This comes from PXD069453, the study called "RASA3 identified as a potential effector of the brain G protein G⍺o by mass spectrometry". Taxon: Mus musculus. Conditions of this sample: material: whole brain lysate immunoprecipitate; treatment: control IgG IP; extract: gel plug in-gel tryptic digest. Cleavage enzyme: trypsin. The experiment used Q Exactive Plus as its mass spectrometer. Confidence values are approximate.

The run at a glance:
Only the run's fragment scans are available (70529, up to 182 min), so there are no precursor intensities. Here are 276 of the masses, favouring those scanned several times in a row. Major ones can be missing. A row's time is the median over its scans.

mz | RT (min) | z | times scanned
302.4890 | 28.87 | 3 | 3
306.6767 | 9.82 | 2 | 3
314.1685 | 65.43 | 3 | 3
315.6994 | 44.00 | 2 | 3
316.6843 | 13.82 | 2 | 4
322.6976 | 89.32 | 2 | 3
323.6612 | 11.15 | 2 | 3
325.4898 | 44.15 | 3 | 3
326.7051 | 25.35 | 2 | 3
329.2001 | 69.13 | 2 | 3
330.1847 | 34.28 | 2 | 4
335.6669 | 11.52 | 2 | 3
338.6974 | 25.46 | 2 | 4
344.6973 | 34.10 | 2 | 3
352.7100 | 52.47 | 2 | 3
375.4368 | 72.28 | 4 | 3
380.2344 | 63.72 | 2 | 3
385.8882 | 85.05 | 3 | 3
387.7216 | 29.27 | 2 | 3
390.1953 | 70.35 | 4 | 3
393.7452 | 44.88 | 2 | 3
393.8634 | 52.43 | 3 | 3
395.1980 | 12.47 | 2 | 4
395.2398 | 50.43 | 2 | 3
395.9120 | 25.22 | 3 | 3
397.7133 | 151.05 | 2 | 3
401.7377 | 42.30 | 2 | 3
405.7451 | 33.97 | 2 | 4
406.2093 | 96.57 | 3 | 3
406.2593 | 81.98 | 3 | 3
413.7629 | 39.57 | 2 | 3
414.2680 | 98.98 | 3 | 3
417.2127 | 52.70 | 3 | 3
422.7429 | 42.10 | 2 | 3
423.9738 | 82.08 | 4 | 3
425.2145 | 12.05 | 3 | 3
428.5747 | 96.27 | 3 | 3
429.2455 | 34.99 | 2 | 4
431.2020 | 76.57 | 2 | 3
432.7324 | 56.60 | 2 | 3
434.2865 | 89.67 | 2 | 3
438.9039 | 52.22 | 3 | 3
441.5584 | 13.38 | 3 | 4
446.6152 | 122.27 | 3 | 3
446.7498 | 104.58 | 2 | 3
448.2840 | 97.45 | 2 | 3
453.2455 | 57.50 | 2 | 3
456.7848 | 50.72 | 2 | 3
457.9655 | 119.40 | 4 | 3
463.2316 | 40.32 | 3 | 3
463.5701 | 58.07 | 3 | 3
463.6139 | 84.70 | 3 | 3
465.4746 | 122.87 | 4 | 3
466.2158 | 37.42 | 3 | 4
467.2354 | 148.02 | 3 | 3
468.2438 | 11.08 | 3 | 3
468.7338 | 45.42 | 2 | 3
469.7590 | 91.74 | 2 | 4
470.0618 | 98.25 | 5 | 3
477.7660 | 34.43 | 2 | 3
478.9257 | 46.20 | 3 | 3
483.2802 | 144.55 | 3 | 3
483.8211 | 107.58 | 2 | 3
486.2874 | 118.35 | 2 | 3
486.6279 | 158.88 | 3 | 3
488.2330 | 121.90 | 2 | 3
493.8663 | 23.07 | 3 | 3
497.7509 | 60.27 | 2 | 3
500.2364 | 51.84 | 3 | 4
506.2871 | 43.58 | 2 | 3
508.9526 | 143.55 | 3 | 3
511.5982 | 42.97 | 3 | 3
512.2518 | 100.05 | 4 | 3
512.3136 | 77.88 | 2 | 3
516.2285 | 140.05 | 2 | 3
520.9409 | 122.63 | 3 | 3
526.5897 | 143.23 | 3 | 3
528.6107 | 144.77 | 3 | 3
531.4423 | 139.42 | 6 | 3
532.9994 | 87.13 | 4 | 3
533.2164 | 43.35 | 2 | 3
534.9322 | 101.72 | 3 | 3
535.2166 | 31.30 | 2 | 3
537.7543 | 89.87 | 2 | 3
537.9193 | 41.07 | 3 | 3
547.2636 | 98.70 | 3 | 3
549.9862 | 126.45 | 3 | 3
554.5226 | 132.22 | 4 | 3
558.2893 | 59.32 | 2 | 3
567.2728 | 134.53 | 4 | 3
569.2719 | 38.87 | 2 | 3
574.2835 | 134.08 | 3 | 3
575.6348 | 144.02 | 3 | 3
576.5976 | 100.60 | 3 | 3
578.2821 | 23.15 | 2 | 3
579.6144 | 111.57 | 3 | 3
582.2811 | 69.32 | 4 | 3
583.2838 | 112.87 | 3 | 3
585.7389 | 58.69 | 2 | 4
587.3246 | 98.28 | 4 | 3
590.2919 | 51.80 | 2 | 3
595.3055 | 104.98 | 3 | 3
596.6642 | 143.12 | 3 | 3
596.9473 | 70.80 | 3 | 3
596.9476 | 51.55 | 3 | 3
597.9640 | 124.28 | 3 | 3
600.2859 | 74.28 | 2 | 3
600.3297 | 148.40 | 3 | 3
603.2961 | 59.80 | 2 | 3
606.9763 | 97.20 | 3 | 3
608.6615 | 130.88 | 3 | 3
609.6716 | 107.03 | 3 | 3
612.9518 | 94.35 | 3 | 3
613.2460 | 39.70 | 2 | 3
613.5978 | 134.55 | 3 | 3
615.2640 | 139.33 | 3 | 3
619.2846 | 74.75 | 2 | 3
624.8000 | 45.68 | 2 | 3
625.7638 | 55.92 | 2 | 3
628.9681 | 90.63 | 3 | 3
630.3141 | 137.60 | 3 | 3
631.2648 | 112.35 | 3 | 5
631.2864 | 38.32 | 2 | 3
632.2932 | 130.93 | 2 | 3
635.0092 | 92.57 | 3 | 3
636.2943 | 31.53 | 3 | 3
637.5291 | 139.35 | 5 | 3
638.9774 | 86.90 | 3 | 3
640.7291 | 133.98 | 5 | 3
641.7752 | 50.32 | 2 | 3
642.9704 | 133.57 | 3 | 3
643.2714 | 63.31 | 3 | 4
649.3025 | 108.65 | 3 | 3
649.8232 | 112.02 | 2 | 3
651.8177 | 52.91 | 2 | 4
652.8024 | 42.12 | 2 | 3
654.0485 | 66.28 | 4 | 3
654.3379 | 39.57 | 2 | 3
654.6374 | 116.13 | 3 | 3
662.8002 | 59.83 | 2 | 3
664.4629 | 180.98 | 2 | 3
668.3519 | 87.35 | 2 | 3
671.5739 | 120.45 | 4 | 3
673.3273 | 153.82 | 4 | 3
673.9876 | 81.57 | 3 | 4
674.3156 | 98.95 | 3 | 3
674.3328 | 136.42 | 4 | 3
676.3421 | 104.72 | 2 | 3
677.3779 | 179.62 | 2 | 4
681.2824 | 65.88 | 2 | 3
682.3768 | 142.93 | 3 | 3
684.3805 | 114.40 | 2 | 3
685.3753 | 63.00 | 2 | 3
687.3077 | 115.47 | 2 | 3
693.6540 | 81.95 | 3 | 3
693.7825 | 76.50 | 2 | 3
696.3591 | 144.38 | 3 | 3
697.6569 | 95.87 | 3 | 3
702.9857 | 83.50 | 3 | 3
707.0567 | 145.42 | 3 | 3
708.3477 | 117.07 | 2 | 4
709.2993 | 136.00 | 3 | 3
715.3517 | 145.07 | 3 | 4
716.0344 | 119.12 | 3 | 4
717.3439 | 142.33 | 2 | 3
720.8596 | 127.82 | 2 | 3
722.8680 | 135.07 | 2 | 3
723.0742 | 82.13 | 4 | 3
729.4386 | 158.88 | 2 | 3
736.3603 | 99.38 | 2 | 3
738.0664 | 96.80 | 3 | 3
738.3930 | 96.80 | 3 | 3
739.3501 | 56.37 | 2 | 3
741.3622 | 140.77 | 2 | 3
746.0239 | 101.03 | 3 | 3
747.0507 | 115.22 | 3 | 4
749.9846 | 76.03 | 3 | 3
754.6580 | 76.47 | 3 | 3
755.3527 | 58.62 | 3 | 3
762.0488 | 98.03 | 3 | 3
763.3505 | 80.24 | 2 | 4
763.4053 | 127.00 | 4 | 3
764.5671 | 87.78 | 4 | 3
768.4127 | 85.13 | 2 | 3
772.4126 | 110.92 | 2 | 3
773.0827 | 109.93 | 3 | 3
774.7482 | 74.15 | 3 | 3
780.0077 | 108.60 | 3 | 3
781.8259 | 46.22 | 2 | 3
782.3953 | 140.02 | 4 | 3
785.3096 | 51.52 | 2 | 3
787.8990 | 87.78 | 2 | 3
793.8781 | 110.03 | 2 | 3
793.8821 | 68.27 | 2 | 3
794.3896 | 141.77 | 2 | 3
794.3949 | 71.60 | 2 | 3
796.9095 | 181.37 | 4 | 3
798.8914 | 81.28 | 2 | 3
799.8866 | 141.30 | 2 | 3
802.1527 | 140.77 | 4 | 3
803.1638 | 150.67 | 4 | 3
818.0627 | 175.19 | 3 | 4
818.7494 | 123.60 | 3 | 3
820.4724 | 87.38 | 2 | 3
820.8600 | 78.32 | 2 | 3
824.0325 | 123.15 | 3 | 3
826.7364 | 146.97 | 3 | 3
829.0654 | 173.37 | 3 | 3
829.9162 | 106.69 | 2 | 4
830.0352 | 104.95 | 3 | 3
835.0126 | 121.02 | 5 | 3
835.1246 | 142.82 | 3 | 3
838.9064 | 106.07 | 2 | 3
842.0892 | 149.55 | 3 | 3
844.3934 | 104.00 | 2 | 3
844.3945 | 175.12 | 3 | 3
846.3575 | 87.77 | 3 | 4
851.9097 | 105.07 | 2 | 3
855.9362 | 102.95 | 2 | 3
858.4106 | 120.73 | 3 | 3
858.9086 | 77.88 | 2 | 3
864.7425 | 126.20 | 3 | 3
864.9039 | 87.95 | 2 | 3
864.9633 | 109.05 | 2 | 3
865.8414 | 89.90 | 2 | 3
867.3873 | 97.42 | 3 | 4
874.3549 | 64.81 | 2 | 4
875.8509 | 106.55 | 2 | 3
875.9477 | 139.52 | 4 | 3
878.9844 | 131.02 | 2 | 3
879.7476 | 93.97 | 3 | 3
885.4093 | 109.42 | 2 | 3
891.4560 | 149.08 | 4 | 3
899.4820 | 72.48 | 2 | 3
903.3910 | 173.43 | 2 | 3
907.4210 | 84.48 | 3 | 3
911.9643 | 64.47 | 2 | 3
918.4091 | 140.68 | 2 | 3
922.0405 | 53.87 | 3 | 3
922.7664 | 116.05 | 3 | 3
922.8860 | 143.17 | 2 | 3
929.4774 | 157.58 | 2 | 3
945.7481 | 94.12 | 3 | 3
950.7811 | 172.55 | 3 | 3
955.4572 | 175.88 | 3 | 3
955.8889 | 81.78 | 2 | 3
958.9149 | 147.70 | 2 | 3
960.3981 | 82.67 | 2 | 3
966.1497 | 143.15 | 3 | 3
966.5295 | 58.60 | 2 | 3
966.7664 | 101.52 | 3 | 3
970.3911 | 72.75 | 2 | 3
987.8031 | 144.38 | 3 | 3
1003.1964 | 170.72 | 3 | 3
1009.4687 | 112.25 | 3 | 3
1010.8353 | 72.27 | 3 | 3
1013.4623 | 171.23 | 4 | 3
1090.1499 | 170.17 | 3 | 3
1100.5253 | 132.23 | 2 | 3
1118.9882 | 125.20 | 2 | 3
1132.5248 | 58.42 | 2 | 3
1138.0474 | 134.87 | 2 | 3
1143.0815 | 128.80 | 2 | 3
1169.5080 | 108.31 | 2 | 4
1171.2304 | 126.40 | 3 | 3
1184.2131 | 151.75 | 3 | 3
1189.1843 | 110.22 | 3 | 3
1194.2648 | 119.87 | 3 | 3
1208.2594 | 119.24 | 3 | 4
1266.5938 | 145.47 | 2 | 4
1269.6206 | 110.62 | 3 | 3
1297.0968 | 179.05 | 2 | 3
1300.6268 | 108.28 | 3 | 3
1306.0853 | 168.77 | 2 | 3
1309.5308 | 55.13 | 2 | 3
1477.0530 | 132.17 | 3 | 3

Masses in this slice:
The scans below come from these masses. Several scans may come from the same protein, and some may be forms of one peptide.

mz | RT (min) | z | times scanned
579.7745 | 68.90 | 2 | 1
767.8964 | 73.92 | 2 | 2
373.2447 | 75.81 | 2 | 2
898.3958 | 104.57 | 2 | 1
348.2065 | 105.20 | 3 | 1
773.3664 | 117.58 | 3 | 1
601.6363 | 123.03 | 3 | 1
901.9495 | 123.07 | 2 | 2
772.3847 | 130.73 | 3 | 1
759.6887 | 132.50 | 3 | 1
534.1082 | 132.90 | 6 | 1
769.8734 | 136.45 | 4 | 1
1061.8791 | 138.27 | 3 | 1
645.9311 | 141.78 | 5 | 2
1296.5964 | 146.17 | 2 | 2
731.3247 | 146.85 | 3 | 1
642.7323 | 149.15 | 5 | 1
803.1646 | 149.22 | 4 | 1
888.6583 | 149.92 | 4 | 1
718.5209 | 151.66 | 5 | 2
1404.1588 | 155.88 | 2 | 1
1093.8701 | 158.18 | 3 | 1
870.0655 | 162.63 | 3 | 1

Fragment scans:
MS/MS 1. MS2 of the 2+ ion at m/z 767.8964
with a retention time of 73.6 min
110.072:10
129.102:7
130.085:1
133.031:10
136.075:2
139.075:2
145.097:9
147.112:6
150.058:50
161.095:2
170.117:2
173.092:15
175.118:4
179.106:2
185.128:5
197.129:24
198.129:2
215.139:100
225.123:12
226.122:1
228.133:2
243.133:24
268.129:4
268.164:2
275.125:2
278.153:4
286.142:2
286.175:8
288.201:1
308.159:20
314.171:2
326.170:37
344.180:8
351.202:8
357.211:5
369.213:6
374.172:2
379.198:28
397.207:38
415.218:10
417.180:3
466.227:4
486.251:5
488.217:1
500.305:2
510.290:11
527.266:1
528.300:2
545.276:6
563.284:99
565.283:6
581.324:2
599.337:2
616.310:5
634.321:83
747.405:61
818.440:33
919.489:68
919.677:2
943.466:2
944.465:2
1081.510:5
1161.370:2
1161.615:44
Rank 1: MQKEVTALAPSTMK
Reliability: 90%
Peaks accounted for:
  129.102 y1-H2O
  130.085 y1-NH3
  145.097 internal-TA-CO
  147.112 y1
  173.092 internal-TA
  185.128 internal-AL
  268.164 internal-TAL-H2O
  278.153 y2
  286.175 internal-TAL
  357.211 internal-KEV
  369.213 internal-LAPS
  379.198 y3
  417.180 internal-PSTM
  466.227 y4
  545.276 y5-H2O
  563.284 y5
  616.310 b5
  634.321 y6
  747.405 y7
  818.440 y8
  919.489 y9

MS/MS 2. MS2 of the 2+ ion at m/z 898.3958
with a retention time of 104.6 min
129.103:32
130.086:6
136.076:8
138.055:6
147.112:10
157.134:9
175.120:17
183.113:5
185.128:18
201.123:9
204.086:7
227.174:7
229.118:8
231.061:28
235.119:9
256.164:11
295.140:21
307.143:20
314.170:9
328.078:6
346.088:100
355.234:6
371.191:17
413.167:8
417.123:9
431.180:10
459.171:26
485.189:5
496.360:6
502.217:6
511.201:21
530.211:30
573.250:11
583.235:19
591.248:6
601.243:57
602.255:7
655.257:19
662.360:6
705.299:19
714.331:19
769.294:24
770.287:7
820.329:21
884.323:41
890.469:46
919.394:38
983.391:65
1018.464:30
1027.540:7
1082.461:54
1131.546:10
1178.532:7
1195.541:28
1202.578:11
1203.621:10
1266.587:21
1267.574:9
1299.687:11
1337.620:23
Rank 1: DDDIAALVVDNGSGM[Oxidation]C[Carbamidomethyl]K
Reliability: 99%
Peaks accounted for:
  129.103 y1-H2O
  130.086 y1-NH3
  147.112 y1
  157.134 internal-IA-CO
  185.128 internal-IA
  201.123 internal-DI-CO
  229.118 internal-DI
  231.061 b2
  256.164 internal-IAA
  307.143 y2
  314.170 internal-VVD
  328.078 b3-H2O
  346.088 b3
  355.234 internal-AALV
  371.191 internal-DIAA
  431.180 a4
  459.171 b4
  502.217 a5
  511.201 y4
  530.211 b5
  573.250 a6
  583.235 b6-H2O
  601.243 b6
  655.257 y6
  705.299 y7-CH4SO
  714.331 b7
  769.294 y7
  820.329 y8-CH4SO
  884.323 y8
  919.394 y9-CH4SO
  983.391 y9
  1018.464 y10-CH4SO
  1082.461 y10
  1131.546 y11-CH4SO
  1195.541 y11
  1202.578 y12-CH4SO
  1266.587 y12
  1267.574 b13-H2O
  1337.620 y13

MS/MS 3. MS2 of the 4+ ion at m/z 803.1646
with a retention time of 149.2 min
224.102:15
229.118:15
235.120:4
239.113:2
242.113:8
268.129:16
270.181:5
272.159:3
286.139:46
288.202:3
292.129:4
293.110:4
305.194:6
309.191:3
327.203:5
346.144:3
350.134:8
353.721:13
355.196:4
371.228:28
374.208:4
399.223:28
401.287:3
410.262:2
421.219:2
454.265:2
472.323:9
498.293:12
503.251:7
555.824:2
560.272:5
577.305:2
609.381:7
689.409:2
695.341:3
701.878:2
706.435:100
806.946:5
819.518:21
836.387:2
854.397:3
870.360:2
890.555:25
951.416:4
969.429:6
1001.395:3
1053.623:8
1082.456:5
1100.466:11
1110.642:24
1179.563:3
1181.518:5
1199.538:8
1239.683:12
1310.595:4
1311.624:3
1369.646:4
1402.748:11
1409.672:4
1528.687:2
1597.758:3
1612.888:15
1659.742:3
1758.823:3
Rank 1: [Delta:H(2)C(2)]-TTGIVMDSGDGVTHTVPIYEGYALPHAILR
Reliability: 90%
Peaks accounted for:
  229.118 b2
  235.120 internal-PH
  239.113 internal-TH
  268.129 b3-H2O
  270.181 internal-GIV
  272.159 internal-TGI
  286.139 b3
  288.202 y2
  292.129 internal-GYA
  293.110 internal-YE
  305.194 y5(2+)
  346.144 internal-VMD
  350.134 internal-YEG
  353.721 y6(2+)
  371.228 a4
  374.208 internal-PIY
  399.223 b4
  401.287 y3
  410.262 y7(2+)
  472.323 y4
  498.293 b5
  503.251 internal-PIYE
  555.824 y10(2+)
  560.272 internal-PIYEG
  609.381 y5
  689.409 y6-NH3
  701.878 y12(2+)
  706.435 y6
  806.946 y14(2+)
  819.518 y7
  890.555 y8
  1053.623 y9
  1110.642 y10
  1239.683 y11
  1369.646 b26(2+)
  1402.748 y12
  1597.758 b16
  1612.888 y14

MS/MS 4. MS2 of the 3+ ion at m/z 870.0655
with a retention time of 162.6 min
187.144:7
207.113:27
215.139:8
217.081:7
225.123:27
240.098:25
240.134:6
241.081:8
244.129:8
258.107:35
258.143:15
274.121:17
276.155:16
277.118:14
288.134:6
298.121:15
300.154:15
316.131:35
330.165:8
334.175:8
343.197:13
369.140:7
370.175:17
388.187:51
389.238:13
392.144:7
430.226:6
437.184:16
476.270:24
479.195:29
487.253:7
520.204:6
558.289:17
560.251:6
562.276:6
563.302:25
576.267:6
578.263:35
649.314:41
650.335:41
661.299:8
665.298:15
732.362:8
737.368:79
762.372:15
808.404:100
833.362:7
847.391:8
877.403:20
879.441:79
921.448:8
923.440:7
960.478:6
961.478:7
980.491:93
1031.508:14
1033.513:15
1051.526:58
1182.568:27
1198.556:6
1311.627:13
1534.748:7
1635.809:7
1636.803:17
Rank 1: [Acetyl]-LC[Carbamidomethyl]YVALDFEQEM[Oxidation]ATAASSSSLEK
Reliability: 80%
Peaks accounted for:
  240.098 internal-EQ-H2O
  244.129 internal-ATA
  258.107 internal-EQ
  258.143 y2-H2O
  276.155 y2
  277.118 internal-FE
  288.134 a2
  298.121 b2-H2O
  300.154 internal-ALD
  316.131 b2
  330.165 internal-SLE
  334.175 internal-YVA
  389.238 y3
  392.144 internal-DFE
  476.270 y4
  479.195 b3
  520.204 internal-DFEQ
  560.251 b4-H2O
  563.302 y5
  578.263 b4
  650.335 y6
  737.368 y7
  808.404 y8
  877.403 b7
  879.441 y9
  980.491 y10
  1033.513 y11-H2O
  1051.526 y11
  1198.556 y12

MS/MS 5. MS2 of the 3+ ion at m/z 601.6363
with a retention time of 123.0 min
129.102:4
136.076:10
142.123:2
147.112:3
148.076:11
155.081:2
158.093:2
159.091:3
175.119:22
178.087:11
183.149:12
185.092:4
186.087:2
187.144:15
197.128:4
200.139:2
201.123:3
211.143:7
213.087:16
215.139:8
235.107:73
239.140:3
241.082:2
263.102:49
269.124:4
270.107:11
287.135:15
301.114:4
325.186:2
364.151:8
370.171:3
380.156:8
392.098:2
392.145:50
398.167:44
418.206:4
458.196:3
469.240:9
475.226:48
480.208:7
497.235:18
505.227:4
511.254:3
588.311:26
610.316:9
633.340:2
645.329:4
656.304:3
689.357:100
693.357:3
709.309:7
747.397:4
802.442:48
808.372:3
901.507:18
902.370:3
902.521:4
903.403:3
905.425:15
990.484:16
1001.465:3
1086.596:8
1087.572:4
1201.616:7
Rank 1: [Acetyl]-GYELPDGQVITIGNER
Reliability: 85%
Peaks accounted for:
  136.076 Y immonium
  158.093 y1-NH3
  175.119 y1
  183.149 internal-LP-CO
  185.092 internal-PD-CO
  186.087 internal-GQ
  187.144 internal-IT-CO
  197.128 internal-IT-H2O
  211.143 internal-LP
  213.087 internal-PD
  215.139 internal-IT
  235.107 a2
  263.102 b2
  270.107 internal-PDG
  287.135 y2-NH3
  301.114 internal-DGQ
  364.151 a3
  392.145 b3
  398.167 internal-PDGQ
  418.206 y3
  458.196 y4-NH3
  475.226 y4
  497.235 internal-PDGQV
  505.227 b4
  588.311 y5
  610.316 internal-PDGQVI
  689.357 y6
  802.442 y7
  901.507 y8
  1001.465 b9
  1086.596 y10
  1201.616 y11

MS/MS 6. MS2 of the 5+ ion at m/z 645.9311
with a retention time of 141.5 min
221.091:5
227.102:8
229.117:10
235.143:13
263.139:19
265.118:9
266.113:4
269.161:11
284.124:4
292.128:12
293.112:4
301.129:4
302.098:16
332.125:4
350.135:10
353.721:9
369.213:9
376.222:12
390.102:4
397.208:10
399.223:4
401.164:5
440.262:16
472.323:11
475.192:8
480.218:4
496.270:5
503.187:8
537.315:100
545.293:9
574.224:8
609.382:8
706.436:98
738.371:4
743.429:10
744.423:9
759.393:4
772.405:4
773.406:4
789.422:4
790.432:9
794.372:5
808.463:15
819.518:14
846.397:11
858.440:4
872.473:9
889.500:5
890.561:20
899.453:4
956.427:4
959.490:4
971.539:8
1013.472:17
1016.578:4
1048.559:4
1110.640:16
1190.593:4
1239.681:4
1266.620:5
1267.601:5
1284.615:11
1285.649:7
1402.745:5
Rank 1: [Delta:H(2)C(2)]-TTGIVM[Oxidation]DSGDGVTHTVPIYEGYALPHAILR
Reliability: 35%
Peaks accounted for:
  229.117 b2
  292.128 internal-GYA
  332.125 internal-YEG-H2O
  350.135 internal-YEG
  353.721 y6(2+)
  399.223 b4
  472.323 y4
  609.382 y5
  706.436 y6
  819.518 y7
  890.561 y8
  1110.640 y10
  1239.681 y11
  1402.745 y12

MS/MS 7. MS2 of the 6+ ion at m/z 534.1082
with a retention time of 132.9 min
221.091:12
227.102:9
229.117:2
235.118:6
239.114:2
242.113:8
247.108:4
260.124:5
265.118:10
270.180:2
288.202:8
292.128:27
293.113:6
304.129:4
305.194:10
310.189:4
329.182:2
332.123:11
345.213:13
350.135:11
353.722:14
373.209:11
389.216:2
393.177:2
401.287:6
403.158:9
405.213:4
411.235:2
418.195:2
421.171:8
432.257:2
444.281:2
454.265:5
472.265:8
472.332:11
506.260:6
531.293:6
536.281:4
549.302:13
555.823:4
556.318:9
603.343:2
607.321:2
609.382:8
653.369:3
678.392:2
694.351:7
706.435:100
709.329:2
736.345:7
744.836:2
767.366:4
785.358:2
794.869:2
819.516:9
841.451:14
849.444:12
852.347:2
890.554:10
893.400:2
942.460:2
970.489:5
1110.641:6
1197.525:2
Relative to scan 3, the neutral mass is about 10.02 Da lighter. Recurring here: that scan's y5, y5(2+), y6, y6(2+), y7, y8, y10 and y10(2+).
Rank 1: TTGIVM[Oxidation]DSGDGVTHTVPIYEGYALPHAILR
Reliability: 90%
Peaks accounted for:
  221.091 internal-GY
  235.118 internal-PH
  239.114 internal-TH
  242.113 b3-H2O
  260.124 b3
  265.118 internal-YE-CO
  270.180 internal-GIV
  288.202 y2
  292.128 internal-GYA
  293.113 internal-YE
  305.194 y5(2+)
  332.123 internal-YEG-H2O
  345.213 a4
  350.135 internal-YEG
  353.722 y6(2+)
  373.209 b4
  401.287 y3
  405.213 internal-GYAL
  421.171 internal-EGYA
  454.265 b5-H2O
  555.823 y10(2+)
  609.382 y5
  706.435 y6
  744.836 b15(2+)
  785.358 b16-H2O(2+)
  819.516 y7
  890.554 y8
  1110.641 y10

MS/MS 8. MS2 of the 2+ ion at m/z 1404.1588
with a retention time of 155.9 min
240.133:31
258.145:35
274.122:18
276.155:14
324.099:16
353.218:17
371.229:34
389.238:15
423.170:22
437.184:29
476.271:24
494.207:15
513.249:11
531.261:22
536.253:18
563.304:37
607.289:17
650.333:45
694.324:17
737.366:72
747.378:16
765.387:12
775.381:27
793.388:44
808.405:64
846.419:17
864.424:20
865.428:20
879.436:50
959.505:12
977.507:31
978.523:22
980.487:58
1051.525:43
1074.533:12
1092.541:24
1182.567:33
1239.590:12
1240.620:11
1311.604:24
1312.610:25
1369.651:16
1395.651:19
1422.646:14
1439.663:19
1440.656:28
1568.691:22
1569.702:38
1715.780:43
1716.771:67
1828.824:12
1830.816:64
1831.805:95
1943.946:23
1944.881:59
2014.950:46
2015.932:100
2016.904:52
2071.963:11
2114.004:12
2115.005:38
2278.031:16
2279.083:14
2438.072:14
Rank 1: EKLC[Carbamidomethyl]YVALDFEQEMATAASSSSLEK
Reliability: 99%
Peaks accounted for:
  240.133 b2-H2O
  258.145 b2
  274.122 internal-LC[Carbamidomethyl]
  276.155 y2
  324.099 internal-C[Carbamidomethyl]Y
  353.218 b3-H2O
  371.229 b3
  389.238 y3
  423.170 internal-C[Carbamidomethyl]YV
  437.184 internal-LC[Carbamidomethyl]Y
  476.271 y4
  494.207 internal-C[Carbamidomethyl]YVA
  513.249 b4-H2O
  531.261 b4
  536.253 internal-LC[Carbamidomethyl]YV
  563.304 y5
  650.333 y6
  694.324 b5
  737.366 y7
  775.381 b6-H2O
  793.388 b6
  808.405 y8
  846.419 b7-H2O
  864.424 b7
  865.428 b7 M+1
  879.436 y9
  959.505 b8-H2O
  977.507 b8
  980.487 y10
  1051.525 y11
  1074.533 b9-H2O
  1092.541 b9
  1182.567 y12
  1239.590 b10
  1311.604 y13
  1312.610 y13 M+1
  1395.651 p-NH3(2+)
  1422.646 y14-NH3
  1439.663 y14
  1440.656 y14 M+1
  1568.691 y15
  1569.702 y15 M+1
  1715.780 y16
  1716.771 y16 M+1
  1830.816 y17
  1831.805 y17 M+1
  2014.950 y19
  2114.004 y20

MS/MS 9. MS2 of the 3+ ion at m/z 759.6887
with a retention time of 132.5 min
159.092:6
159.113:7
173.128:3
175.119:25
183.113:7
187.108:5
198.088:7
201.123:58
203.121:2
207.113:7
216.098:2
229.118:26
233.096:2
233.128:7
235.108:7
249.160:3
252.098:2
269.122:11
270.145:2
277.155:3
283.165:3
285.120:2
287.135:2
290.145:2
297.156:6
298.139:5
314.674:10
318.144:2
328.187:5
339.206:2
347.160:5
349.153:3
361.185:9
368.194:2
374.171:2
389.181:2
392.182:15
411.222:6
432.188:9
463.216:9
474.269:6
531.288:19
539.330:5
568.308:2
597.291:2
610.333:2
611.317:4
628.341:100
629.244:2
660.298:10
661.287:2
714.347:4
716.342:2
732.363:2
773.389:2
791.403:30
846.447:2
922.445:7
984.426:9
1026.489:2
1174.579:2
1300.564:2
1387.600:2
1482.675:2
Rank 1: DLYANTVLSCGTTM[Oxidation]YPGIADR
Reliability: 99%
Peaks accounted for:
  175.119 y1
  198.088 internal-NT-H2O
  201.123 a2
  207.113 internal-YA-CO
  216.098 internal-NT
  229.118 b2
  235.108 internal-YA
  249.160 internal-LY-CO
  269.122 internal-ANT-H2O
  277.155 internal-LY
  287.135 internal-ANT
  290.145 y2
  314.674 y6(2+)
  318.144 internal-YPG
  349.153 internal-YAN
  361.185 y3
  374.171 b3-H2O
  392.182 b3
  463.216 b4
  474.269 y4
  531.288 y5
  610.333 y6-H2O
  611.317 y6-NH3
  628.341 y6
  660.298 b6-H2O
  661.287 b6-NH3
  773.389 y7-H2O
  791.403 y7
  1300.564 y12
  1387.600 y13
  1482.675 y14-H2O

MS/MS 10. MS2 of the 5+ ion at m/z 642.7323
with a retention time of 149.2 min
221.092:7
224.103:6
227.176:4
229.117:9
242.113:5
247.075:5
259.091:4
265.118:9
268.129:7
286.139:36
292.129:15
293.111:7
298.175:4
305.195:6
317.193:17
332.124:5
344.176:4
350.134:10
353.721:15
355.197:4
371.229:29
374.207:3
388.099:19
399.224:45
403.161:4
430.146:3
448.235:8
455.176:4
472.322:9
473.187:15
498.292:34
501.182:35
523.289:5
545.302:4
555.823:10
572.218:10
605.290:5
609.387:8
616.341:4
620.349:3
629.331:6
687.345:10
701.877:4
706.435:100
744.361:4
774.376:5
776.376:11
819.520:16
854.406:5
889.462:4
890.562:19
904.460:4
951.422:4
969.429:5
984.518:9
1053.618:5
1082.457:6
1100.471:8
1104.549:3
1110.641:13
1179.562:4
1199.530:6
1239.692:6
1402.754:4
The same neutral mass as scan 3, at another charge and at about the same time. Recurring here: that scan's y7, y8, y9, y10, y10(2+), y11, y12 and y12(2+).
Rank 1: [Delta:H(2)C(2)]-TTGIVMDSGDGVTHTVPIYEGYALPHAILR
Reliability: 90%
Peaks accounted for:
  221.092 internal-GY
  227.176 internal-IL
  229.117 b2
  247.075 internal-MD
  265.118 internal-YE-CO
  268.129 b3-H2O
  286.139 b3
  292.129 internal-GYA
  293.111 internal-YE
  298.175 internal-TVP
  305.195 y5(2+)
  332.124 internal-YEG-H2O
  350.134 internal-YEG
  353.721 y6(2+)
  371.229 a4
  374.207 internal-PIY
  399.224 b4
  472.322 y4
  498.292 b5
  555.823 y10(2+)
  609.387 y5
  620.349 y11(2+)
  629.331 b6
  701.877 y12(2+)
  706.435 y6
  744.361 b7
  819.520 y7
  890.562 y8
  904.460 b18(2+)
  1053.618 y9
  1110.641 y10
  1239.692 y11
  1402.754 y12

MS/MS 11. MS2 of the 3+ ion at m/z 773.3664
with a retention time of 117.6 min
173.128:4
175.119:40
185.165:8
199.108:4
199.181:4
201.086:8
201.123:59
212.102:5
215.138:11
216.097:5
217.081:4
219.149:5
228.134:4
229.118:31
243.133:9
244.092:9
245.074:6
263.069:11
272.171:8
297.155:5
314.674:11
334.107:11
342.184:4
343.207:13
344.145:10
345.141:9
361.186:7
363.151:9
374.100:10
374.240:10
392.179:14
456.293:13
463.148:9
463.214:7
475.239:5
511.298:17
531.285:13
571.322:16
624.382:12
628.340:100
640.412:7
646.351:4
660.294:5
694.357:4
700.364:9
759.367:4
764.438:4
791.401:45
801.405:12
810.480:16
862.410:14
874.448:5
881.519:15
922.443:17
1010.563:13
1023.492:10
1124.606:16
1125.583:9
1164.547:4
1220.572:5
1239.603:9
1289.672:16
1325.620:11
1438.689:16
Relative to scan 9, this peptide measures about 41.03 Da heavier. Recurring here: that scan's b3, b4, y1, y3, y5, y6, y6(2+) and y7.
Rank 1: DLYANTVLSC[Carbamidomethyl]GTTMYPGIADR
Reliability: 99%
Peaks accounted for:
  175.119 y1
  201.123 a2
  216.097 internal-NT
  229.118 b2
  314.674 y6(2+)
  361.186 y3
  392.179 b3
  463.214 b4
  531.285 y5
  628.340 y6
  660.294 b6-H2O
  759.367 b7-H2O
  791.401 y7
  862.410 y16-H2O(2+)
  922.443 y8
  1023.492 y9

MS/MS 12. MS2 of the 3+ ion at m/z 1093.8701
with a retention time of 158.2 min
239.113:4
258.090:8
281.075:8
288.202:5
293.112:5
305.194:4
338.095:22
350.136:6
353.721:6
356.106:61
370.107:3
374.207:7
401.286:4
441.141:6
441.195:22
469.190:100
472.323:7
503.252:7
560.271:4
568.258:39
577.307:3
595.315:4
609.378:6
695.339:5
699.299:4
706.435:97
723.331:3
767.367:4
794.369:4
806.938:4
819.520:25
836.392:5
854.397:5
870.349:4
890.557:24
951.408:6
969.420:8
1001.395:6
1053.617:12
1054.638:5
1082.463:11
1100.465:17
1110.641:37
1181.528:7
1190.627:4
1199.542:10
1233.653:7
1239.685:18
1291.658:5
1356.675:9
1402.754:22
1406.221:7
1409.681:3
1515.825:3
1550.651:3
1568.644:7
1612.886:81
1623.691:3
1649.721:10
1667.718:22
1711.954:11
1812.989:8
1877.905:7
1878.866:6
Rank 1: T[Phospho]TGIVM[Oxidation]DSGDGVTHTVPIYEGYALPHAILR
Reliability: 35%
Other possibilities: TT[Phospho]GIVM[Oxidation]DSGDGVTHTVPIYEGYALPHAILR (30%); TTGIVM[Oxidation]DS[Phospho]GDGVTHTVPIYEGYALPHAILR (15%)
Peaks accounted for (top candidate):
  239.113 internal-TH
  288.202 y2
  293.112 internal-YE
  305.194 y5(2+)
  350.136 internal-YEG
  353.721 y6(2+)
  374.207 internal-PIY
  401.286 y3
  472.323 y4
  503.252 internal-PIYE
  560.271 internal-PIYEG
  609.378 y5
  706.435 y6
  723.331 internal-PIYEGY
  806.938 y14(2+)
  819.520 y7
  890.557 y8
  1053.617 y9
  1110.641 y10
  1233.653 y23(2+)
  1239.685 y11
  1402.754 y12
  1515.825 y13
  1568.644 b15
  1612.886 y14
  1711.954 y15
  1812.989 y16

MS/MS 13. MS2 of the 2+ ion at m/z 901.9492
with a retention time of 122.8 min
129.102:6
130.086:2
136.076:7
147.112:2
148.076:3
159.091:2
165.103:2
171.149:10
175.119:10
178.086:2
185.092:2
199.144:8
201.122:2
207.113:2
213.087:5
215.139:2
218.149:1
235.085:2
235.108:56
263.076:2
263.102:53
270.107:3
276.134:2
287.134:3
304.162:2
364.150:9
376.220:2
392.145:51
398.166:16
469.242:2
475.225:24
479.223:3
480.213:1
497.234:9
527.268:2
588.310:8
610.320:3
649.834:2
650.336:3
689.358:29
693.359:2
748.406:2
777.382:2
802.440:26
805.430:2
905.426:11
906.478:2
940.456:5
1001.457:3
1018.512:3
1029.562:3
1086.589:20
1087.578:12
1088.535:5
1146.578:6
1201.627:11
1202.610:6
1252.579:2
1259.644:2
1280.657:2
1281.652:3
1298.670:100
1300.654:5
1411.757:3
The same neutral mass as scan 5, at another charge and at about the same time. Shared peaks include that scan's b9, y1, y4, y5, y6, y7, y10 and y11.
Rank 1: [Acetyl]-GYELPDGQVITIGNER
Reliability: 85%
Peaks accounted for:
  136.076 Y immonium
  175.119 y1
  185.092 internal-PD-CO
  213.087 internal-PD
  215.139 internal-IT
  235.108 a2
  263.102 b2
  270.107 internal-PDG
  287.134 y2-NH3
  304.162 y2
  364.150 a3
  392.145 b3
  398.166 internal-PDGQ
  475.225 y4
  497.234 internal-PDGQV
  588.310 y5
  610.320 internal-PDGQVI
  649.834 y12(2+)
  650.336 y12(2+) M+1
  689.358 y6
  802.440 y7
  1001.457 b9
  1029.562 y9
  1086.589 y10
  1201.627 y11
  1280.657 y12-H2O
  1281.652 y12-NH3
  1298.670 y12
  1411.757 y13

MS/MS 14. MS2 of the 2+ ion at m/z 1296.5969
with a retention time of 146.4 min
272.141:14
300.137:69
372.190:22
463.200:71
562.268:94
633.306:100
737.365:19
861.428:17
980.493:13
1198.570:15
Rank 1: [Delta:H(2)C(2)]-LC[Carbamidomethyl]YVALDFEQEM[Oxidation]ATAASSSSLEK
Reliability: 40%
Peaks accounted for:
  272.141 a2
  300.137 b2
  463.200 b3
  562.268 b4
  633.306 b5
  737.365 y7
  980.493 y10
  1198.570 y12

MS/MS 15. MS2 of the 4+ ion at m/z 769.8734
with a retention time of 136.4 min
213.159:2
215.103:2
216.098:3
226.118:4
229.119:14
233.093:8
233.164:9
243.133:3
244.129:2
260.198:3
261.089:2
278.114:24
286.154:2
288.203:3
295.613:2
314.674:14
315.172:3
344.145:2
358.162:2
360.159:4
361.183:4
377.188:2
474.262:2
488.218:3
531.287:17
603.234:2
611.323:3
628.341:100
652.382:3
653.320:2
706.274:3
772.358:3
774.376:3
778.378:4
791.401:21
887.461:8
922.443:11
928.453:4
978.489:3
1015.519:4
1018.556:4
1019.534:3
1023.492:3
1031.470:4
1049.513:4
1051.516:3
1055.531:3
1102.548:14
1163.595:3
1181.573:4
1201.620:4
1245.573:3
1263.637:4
Rank 1: C[Carbamidomethyl]DVDIRKDLYANTALSGGTTMYPGIADR via the M+3 peak
Reliability: 60%
Other possibilities: C[Carbamidomethyl]DVDIRKDLYAN[Deamidated]TALSGGTTMYPGIADR via the M+2 peak (25%)
Peaks accounted for (top candidate):
  215.103 internal-DV
  216.098 internal-NT
  229.119 internal-DI
  244.129 internal-KD
  314.674 y6(2+)
  361.183 y3
  474.262 y4
  531.287 y5
  603.234 b5
  611.323 y6-NH3
  628.341 y6
  774.376 y7-NH3
  791.401 y7
  922.443 y8
  1023.492 y9
  1181.573 y11

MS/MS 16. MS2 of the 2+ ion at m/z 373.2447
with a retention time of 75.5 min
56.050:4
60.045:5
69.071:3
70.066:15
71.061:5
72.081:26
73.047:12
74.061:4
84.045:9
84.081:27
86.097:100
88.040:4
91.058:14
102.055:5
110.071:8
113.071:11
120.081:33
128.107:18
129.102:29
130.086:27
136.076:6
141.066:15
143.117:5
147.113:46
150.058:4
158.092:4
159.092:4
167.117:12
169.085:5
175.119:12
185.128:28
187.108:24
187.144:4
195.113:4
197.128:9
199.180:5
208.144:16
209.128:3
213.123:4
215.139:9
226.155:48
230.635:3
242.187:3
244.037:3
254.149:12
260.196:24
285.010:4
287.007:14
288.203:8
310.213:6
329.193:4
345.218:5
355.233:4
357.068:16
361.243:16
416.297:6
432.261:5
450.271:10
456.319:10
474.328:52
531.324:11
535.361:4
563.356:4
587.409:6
Rank 1: TGILTLK
Reliability: 85%
Peaks accounted for:
  74.061 a1
  84.081 K-NH3 immonium
  86.097 L/I immonium
  129.102 y1-H2O
  130.086 y1-NH3
  141.066 b2-H2O
  147.113 y1
  242.187 y2-H2O
  254.149 b3-H2O
  260.196 y2
  361.243 y3
  456.319 y4-H2O
  474.328 y4
  587.409 y5

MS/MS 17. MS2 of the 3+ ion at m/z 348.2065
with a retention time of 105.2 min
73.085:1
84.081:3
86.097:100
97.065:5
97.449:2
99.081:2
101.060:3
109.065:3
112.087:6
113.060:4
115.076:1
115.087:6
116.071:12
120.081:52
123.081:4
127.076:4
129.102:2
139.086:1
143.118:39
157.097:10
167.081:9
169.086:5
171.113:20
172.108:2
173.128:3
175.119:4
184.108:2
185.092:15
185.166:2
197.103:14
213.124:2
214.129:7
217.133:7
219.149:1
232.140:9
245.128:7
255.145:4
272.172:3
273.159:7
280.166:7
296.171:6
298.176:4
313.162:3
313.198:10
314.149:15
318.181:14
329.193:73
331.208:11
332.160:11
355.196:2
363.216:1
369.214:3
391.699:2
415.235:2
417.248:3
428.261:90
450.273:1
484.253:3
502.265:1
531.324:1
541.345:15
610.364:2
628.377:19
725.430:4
Rank 1: AVFPSIVGRP
Reliability: 99%
Peaks accounted for:
  86.097 L/I immonium
  112.087 R-NH3 immonium
  116.071 y1
  120.081 F immonium
  129.102 internal-VG-CO
  143.118 a2
  157.097 internal-VG
  167.081 internal-PS-H2O
  171.113 b2
  185.092 internal-PS
  214.129 internal-GR
  217.133 internal-FP-CO
  245.128 internal-FP
  255.145 y2-NH3
  272.172 y2
  280.166 internal-PSI-H2O
  298.176 internal-PSI
  313.198 internal-VGR
  314.149 internal-FPS-H2O
  318.181 b3
  329.193 y3
  332.160 internal-FPS
  363.216 y7(2+)
  415.235 b4
  428.261 y4
  484.253 b5-H2O
  502.265 b5
  541.345 y5
  610.364 y6-H2O
  628.377 y6
  725.430 y7

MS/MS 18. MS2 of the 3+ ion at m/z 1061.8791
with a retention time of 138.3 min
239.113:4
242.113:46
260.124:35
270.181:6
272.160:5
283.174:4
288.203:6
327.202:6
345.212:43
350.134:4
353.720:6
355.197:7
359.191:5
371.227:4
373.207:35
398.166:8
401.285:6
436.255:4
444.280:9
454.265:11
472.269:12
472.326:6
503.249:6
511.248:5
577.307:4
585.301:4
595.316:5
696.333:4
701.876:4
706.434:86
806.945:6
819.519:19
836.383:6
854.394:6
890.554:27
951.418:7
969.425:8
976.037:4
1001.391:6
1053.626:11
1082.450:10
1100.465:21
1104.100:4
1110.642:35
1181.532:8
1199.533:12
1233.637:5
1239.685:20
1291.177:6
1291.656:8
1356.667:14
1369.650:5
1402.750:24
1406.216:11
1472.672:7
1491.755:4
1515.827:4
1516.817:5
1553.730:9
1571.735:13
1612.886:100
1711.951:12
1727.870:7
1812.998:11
Against scan 7, this peptide measures about 15.99 Da lighter. Recurring here: scan 7's b4, y2, y3, y6, y6(2+), y7, y8 and y10.
Rank 1: TTGIVMDSGDGVTHTVPIYEGYALPHAILR
Reliability: 99%
Peaks accounted for:
  239.113 internal-TH
  242.113 b3-H2O
  260.124 b3
  270.181 internal-GIV
  272.160 internal-TGI
  288.203 y2
  345.212 y6-NH3(2+)
  350.134 internal-YEG
  353.720 y6(2+)
  355.197 b4-H2O
  371.227 internal-TGIV
  373.207 b4
  401.285 y3
  444.280 a5
  454.265 b5-H2O
  472.269 b5
  472.326 y4
  503.249 internal-PIYE
  585.301 b6-H2O
  701.876 y12(2+)
  706.434 y6
  806.945 y14(2+)
  819.519 y7
  890.554 y8
  1053.626 y9
  1104.100 y20(2+)
  1110.642 y10
  1233.637 y23(2+)
  1239.685 y11
  1356.667 b26(2+)
  1402.750 y12
  1406.216 y26(2+)
  1472.672 b15
  1515.827 y13
  1516.817 y13 M+1
  1553.730 b16-H2O
  1571.735 b16
  1612.886 y14
  1711.951 y15
  1812.998 y16

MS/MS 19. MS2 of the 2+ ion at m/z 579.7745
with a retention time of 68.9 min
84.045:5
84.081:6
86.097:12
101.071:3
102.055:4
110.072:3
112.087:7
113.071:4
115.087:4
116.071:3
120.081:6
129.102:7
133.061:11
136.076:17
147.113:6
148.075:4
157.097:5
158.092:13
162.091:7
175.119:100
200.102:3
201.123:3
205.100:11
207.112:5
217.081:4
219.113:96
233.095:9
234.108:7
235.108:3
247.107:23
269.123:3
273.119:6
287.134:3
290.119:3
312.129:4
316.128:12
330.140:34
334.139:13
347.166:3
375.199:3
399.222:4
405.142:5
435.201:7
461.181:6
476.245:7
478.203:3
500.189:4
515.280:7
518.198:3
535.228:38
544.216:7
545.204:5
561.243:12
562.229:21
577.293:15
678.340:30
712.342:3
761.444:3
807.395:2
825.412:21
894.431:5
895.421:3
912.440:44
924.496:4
Rank 1: [Delta:H(2)C(2)]-GYSFTTTAER
Reliability: 80%
Peaks accounted for:
  84.045 b1
  102.055 E immonium
  112.087 R-NH3 immonium
  120.081 F immonium
  136.076 Y immonium
  158.092 y1-NH3
  175.119 y1
  207.112 internal-SF-CO
  219.113 a2
  235.108 internal-SF
  247.107 b2
  287.134 y2-NH3
  316.128 b3-H2O
  334.139 b3
  375.199 y3
  476.245 y4
  577.293 y5
  678.340 y6
  807.395 y7-H2O
  825.412 y7
  894.431 y8-H2O
  895.421 y8-NH3
  912.440 y8

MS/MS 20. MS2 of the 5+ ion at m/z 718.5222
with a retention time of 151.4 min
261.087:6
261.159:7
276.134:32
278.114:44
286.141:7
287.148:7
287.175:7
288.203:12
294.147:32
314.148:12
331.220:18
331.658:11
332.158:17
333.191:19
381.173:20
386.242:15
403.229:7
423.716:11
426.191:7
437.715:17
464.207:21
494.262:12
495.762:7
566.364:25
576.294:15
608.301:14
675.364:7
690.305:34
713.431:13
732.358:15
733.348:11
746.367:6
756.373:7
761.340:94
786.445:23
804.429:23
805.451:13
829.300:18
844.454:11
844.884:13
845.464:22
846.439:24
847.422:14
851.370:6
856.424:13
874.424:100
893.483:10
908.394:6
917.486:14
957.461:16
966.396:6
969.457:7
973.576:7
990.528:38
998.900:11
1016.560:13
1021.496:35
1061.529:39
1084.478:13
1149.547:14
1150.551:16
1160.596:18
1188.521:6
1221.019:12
Rank 1: FRC[Carbamidomethyl]PEALFQPSFLGMESC[Carbamidomethyl]GIHETTFNSIM[Oxidation]K and a potassium ion in place of a proton (+37.956 Da), position not fixed by the fragments
Reliability: 40%
Peaks accounted for:
  287.148 b2-NH3
  294.147 y2
  314.148 internal-PSF-H2O
  332.158 internal-PSF
  381.173 b6(2+)
  437.715 b7(2+)
  464.207 b3
  494.262 y4
  608.301 y5
  690.305 b5
  733.348 a6
  761.340 b6
  856.424 y7
  874.424 b7
  957.461 y8
  1021.496 b8
  1149.547 b9
  1150.551 b9 M+1

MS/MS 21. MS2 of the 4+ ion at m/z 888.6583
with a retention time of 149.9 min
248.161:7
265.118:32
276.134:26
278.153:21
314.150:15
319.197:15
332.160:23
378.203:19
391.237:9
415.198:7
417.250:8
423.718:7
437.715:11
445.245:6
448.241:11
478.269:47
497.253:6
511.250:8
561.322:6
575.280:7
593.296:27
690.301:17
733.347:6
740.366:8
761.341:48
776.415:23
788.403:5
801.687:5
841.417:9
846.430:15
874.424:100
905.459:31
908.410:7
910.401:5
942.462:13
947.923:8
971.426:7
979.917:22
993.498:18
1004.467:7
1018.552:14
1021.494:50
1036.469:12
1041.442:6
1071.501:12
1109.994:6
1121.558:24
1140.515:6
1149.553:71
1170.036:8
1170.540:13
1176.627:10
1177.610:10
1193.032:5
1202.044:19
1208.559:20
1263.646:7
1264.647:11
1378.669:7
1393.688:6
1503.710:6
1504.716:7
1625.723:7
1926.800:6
Rank 1: FRC[Carbamidomethyl]PEALFQPSFLGM[Oxidation]ESC[Carbamidomethyl]GIHETTFN[Deamidated]SIMK
Reliability: 99%
Peaks accounted for:
  276.134 internal-FQ
  278.153 y2
  314.150 internal-PSF-H2O
  332.160 internal-PSF
  391.237 y3
  437.715 b7(2+)
  445.245 internal-PSFL
  478.269 y4
  511.250 b8(2+)
  575.280 b9(2+)
  593.296 y5
  690.301 b5
  733.347 a6
  740.366 y6
  761.341 b6
  801.687 y21(3+)
  841.417 y7
  846.430 a7
  874.424 b7
  942.462 y8
  947.923 y17-CH4SO(2+)
  979.917 y17(2+)
  993.498 a8
  1004.467 b8-NH3
  1021.494 b8
  1036.469 y18(2+)
  1071.501 y9
  1109.994 y19(2+)
  1121.558 a9
  1149.553 b9
  1170.036 y21-CH4SO(2+)
  1170.540 y21-CH4SO(2+) M+1
  1193.032 y21-H2O(2+)
  1202.044 y21(2+)
  1208.559 y10
  1378.669 y12
  1625.723 y14

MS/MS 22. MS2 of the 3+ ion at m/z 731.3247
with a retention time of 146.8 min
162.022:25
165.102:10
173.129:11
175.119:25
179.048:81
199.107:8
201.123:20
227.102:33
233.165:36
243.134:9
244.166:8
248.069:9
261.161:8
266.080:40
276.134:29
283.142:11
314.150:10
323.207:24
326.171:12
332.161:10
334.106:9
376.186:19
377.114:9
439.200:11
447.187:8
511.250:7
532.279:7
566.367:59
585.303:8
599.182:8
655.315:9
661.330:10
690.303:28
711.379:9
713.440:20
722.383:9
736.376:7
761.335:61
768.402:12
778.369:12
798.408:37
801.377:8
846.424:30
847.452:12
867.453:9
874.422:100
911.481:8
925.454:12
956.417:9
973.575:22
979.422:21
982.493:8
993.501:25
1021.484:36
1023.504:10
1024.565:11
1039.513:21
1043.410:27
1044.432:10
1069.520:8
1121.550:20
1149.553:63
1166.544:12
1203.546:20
Compared with scan 21, this peptide measures about 1359.65 Da lighter. Shared peaks include scan 21's b5, b6, b7, b8, b8(2+) and b9.
Rank 1: FRC[Carbamidomethyl]PEALFQPSFLGM[Oxidation]ESC[Carbamidomethyl]
Reliability: 90%
Peaks accounted for:
  179.048 y1
  248.069 y2-H2O
  266.080 y2
  314.150 internal-PSF-H2O
  332.161 internal-PSF
  334.106 internal-GM[Oxidation]E
  377.114 y3-H2O
  447.187 b3-NH3
  511.250 b8(2+)
  599.182 y5
  690.303 b5
  761.335 b6
  846.424 a7
  874.422 b7
  979.422 y9-CH4SO
  993.501 a8
  1021.484 b8
  1043.410 y9
  1121.550 a9
  1149.553 b9

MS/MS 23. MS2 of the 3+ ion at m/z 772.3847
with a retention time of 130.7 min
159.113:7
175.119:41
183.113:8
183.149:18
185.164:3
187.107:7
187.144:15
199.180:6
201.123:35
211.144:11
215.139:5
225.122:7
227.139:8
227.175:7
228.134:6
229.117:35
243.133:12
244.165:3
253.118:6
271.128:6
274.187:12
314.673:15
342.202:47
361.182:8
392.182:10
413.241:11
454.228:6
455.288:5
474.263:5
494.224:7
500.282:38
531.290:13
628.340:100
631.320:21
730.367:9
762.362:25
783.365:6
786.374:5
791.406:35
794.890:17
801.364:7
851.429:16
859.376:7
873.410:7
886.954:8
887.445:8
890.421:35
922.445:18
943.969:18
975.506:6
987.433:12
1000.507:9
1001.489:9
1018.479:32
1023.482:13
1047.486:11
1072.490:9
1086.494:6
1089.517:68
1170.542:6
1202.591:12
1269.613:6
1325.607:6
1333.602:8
Rank 1: KDLYANTALSGGTTMYPGIADR
Reliability: 90%
Peaks accounted for:
  175.119 y1
  314.673 y6(2+)
  361.182 y3
  392.182 internal-DLY
  454.228 internal-PGIAD
  474.263 y4
  531.290 y5
  628.340 y6
  791.406 y7
  922.445 y8
  1023.482 y9
  1325.607 y13
Likely also present: LDLIAQQMMPEVR [z=2] - b2 229.117, y2 274.187, b3 342.202, b4 455.288, y4 500.282, y5 631.320, y6 762.362, y7 890.421, y8 1018.479, y9 1089.517, y10 1202.591

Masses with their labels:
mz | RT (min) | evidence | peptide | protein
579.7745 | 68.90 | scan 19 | [Delta:H(2)C(2)]-GYSFTTTAER (uncertain) | Actb (or a close relative), if the peptide is right
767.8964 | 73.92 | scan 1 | MQKEVTALAPSTMK | a variant or close relative of Actb
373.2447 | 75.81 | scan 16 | TGILTLK | a variant or close relative of Actb
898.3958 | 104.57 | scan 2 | DDDIAALVVDNGSGM[Oxidation]C[Carbamidomethyl]K | Actb
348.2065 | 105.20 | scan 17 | AVFPSIVGRP | Actb (or a close relative)
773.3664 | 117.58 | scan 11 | DLYANTVLSC[Carbamidomethyl]GTTMYPGIADR | a variant or close relative of Actb
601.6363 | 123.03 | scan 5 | [Acetyl]-GYELPDGQVITIGNER | a variant or close relative of Actb
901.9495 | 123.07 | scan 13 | [Acetyl]-GYELPDGQVITIGNER | a variant or close relative of Actb
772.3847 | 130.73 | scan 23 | KDLYANTALSGGTTMYPGIADR | a variant or close relative of Actb
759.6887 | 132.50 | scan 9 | DLYANTVLSCGTTM[Oxidation]YPGIADR | a variant or close relative of Actb
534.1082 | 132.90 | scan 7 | TTGIVM[Oxidation]DSGDGVTHTVPIYEGYALPHAILR | Actb (or a close relative)
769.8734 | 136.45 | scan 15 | C[Carbamidomethyl]DVDIRKDLYANTALSGGTTMYPGIADR via the M+3 peak (uncertain) | a variant or close relative of Actb
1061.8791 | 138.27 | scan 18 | TTGIVMDSGDGVTHTVPIYEGYALPHAILR | Actb (or a close relative)
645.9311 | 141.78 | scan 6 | [Delta:H(2)C(2)]-TTGIVM[Oxidation]DSGDGVTHTVPIYEGYALPHAILR (only a guess) | Actb (or a close relative), if the peptide is right
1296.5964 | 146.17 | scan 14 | [Delta:H(2)C(2)]-LC[Carbamidomethyl]YVALDFEQEM[Oxidation]ATAASSSSLEK (only a guess) | Actb (or a close relative), if the peptide is right
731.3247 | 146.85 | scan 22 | FRC[Carbamidomethyl]PEALFQPSFLGM[Oxidation]ESC[Carbamidomethyl] | Actb (or a close relative)
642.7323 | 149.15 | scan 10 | [Delta:H(2)C(2)]-TTGIVMDSGDGVTHTVPIYEGYALPHAILR | Actb (or a close relative)
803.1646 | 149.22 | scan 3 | [Delta:H(2)C(2)]-TTGIVMDSGDGVTHTVPIYEGYALPHAILR | Actb (or a close relative)
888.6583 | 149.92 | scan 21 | FRC[Carbamidomethyl]PEALFQPSFLGM[Oxidation]ESC[Carbamidomethyl]GIHETTFN[Deamidated]SIMK | Actb (or a close relative)
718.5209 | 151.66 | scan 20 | FRC[Carbamidomethyl]PEALFQPSFLGMESC[Carbamidomethyl]GIHETTFNSIM[Oxidation]K and a potassium ion in place of a proton (+37.956 Da), position not fixed by the fragments (only a guess) | Actb (or a close relative), if the peptide is right
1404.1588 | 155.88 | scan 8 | EKLC[Carbamidomethyl]YVALDFEQEMATAASSSSLEK | Actb (or a close relative)
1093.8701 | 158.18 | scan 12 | T[Phospho]TGIVM[Oxidation]DSGDGVTHTVPIYEGYALPHAILR (only a guess) | Actb (or a close relative), if the peptide is right
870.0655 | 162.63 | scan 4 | [Acetyl]-LC[Carbamidomethyl]YVALDFEQEM[Oxidation]ATAASSSSLEK (uncertain) | Actb (or a close relative), if the peptide is right

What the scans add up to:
- Scans 1, 2, 3, 5, 7, 8, 9, 10, 11, 13, 15, 16, 17, 18, 21, 22 and 23: 12 peptides of Actin, cytoplasmic 1 (Actb, P60710) or of its close relatives. Scans 4, 6, 12, 14, 19 and 20 may belong here too.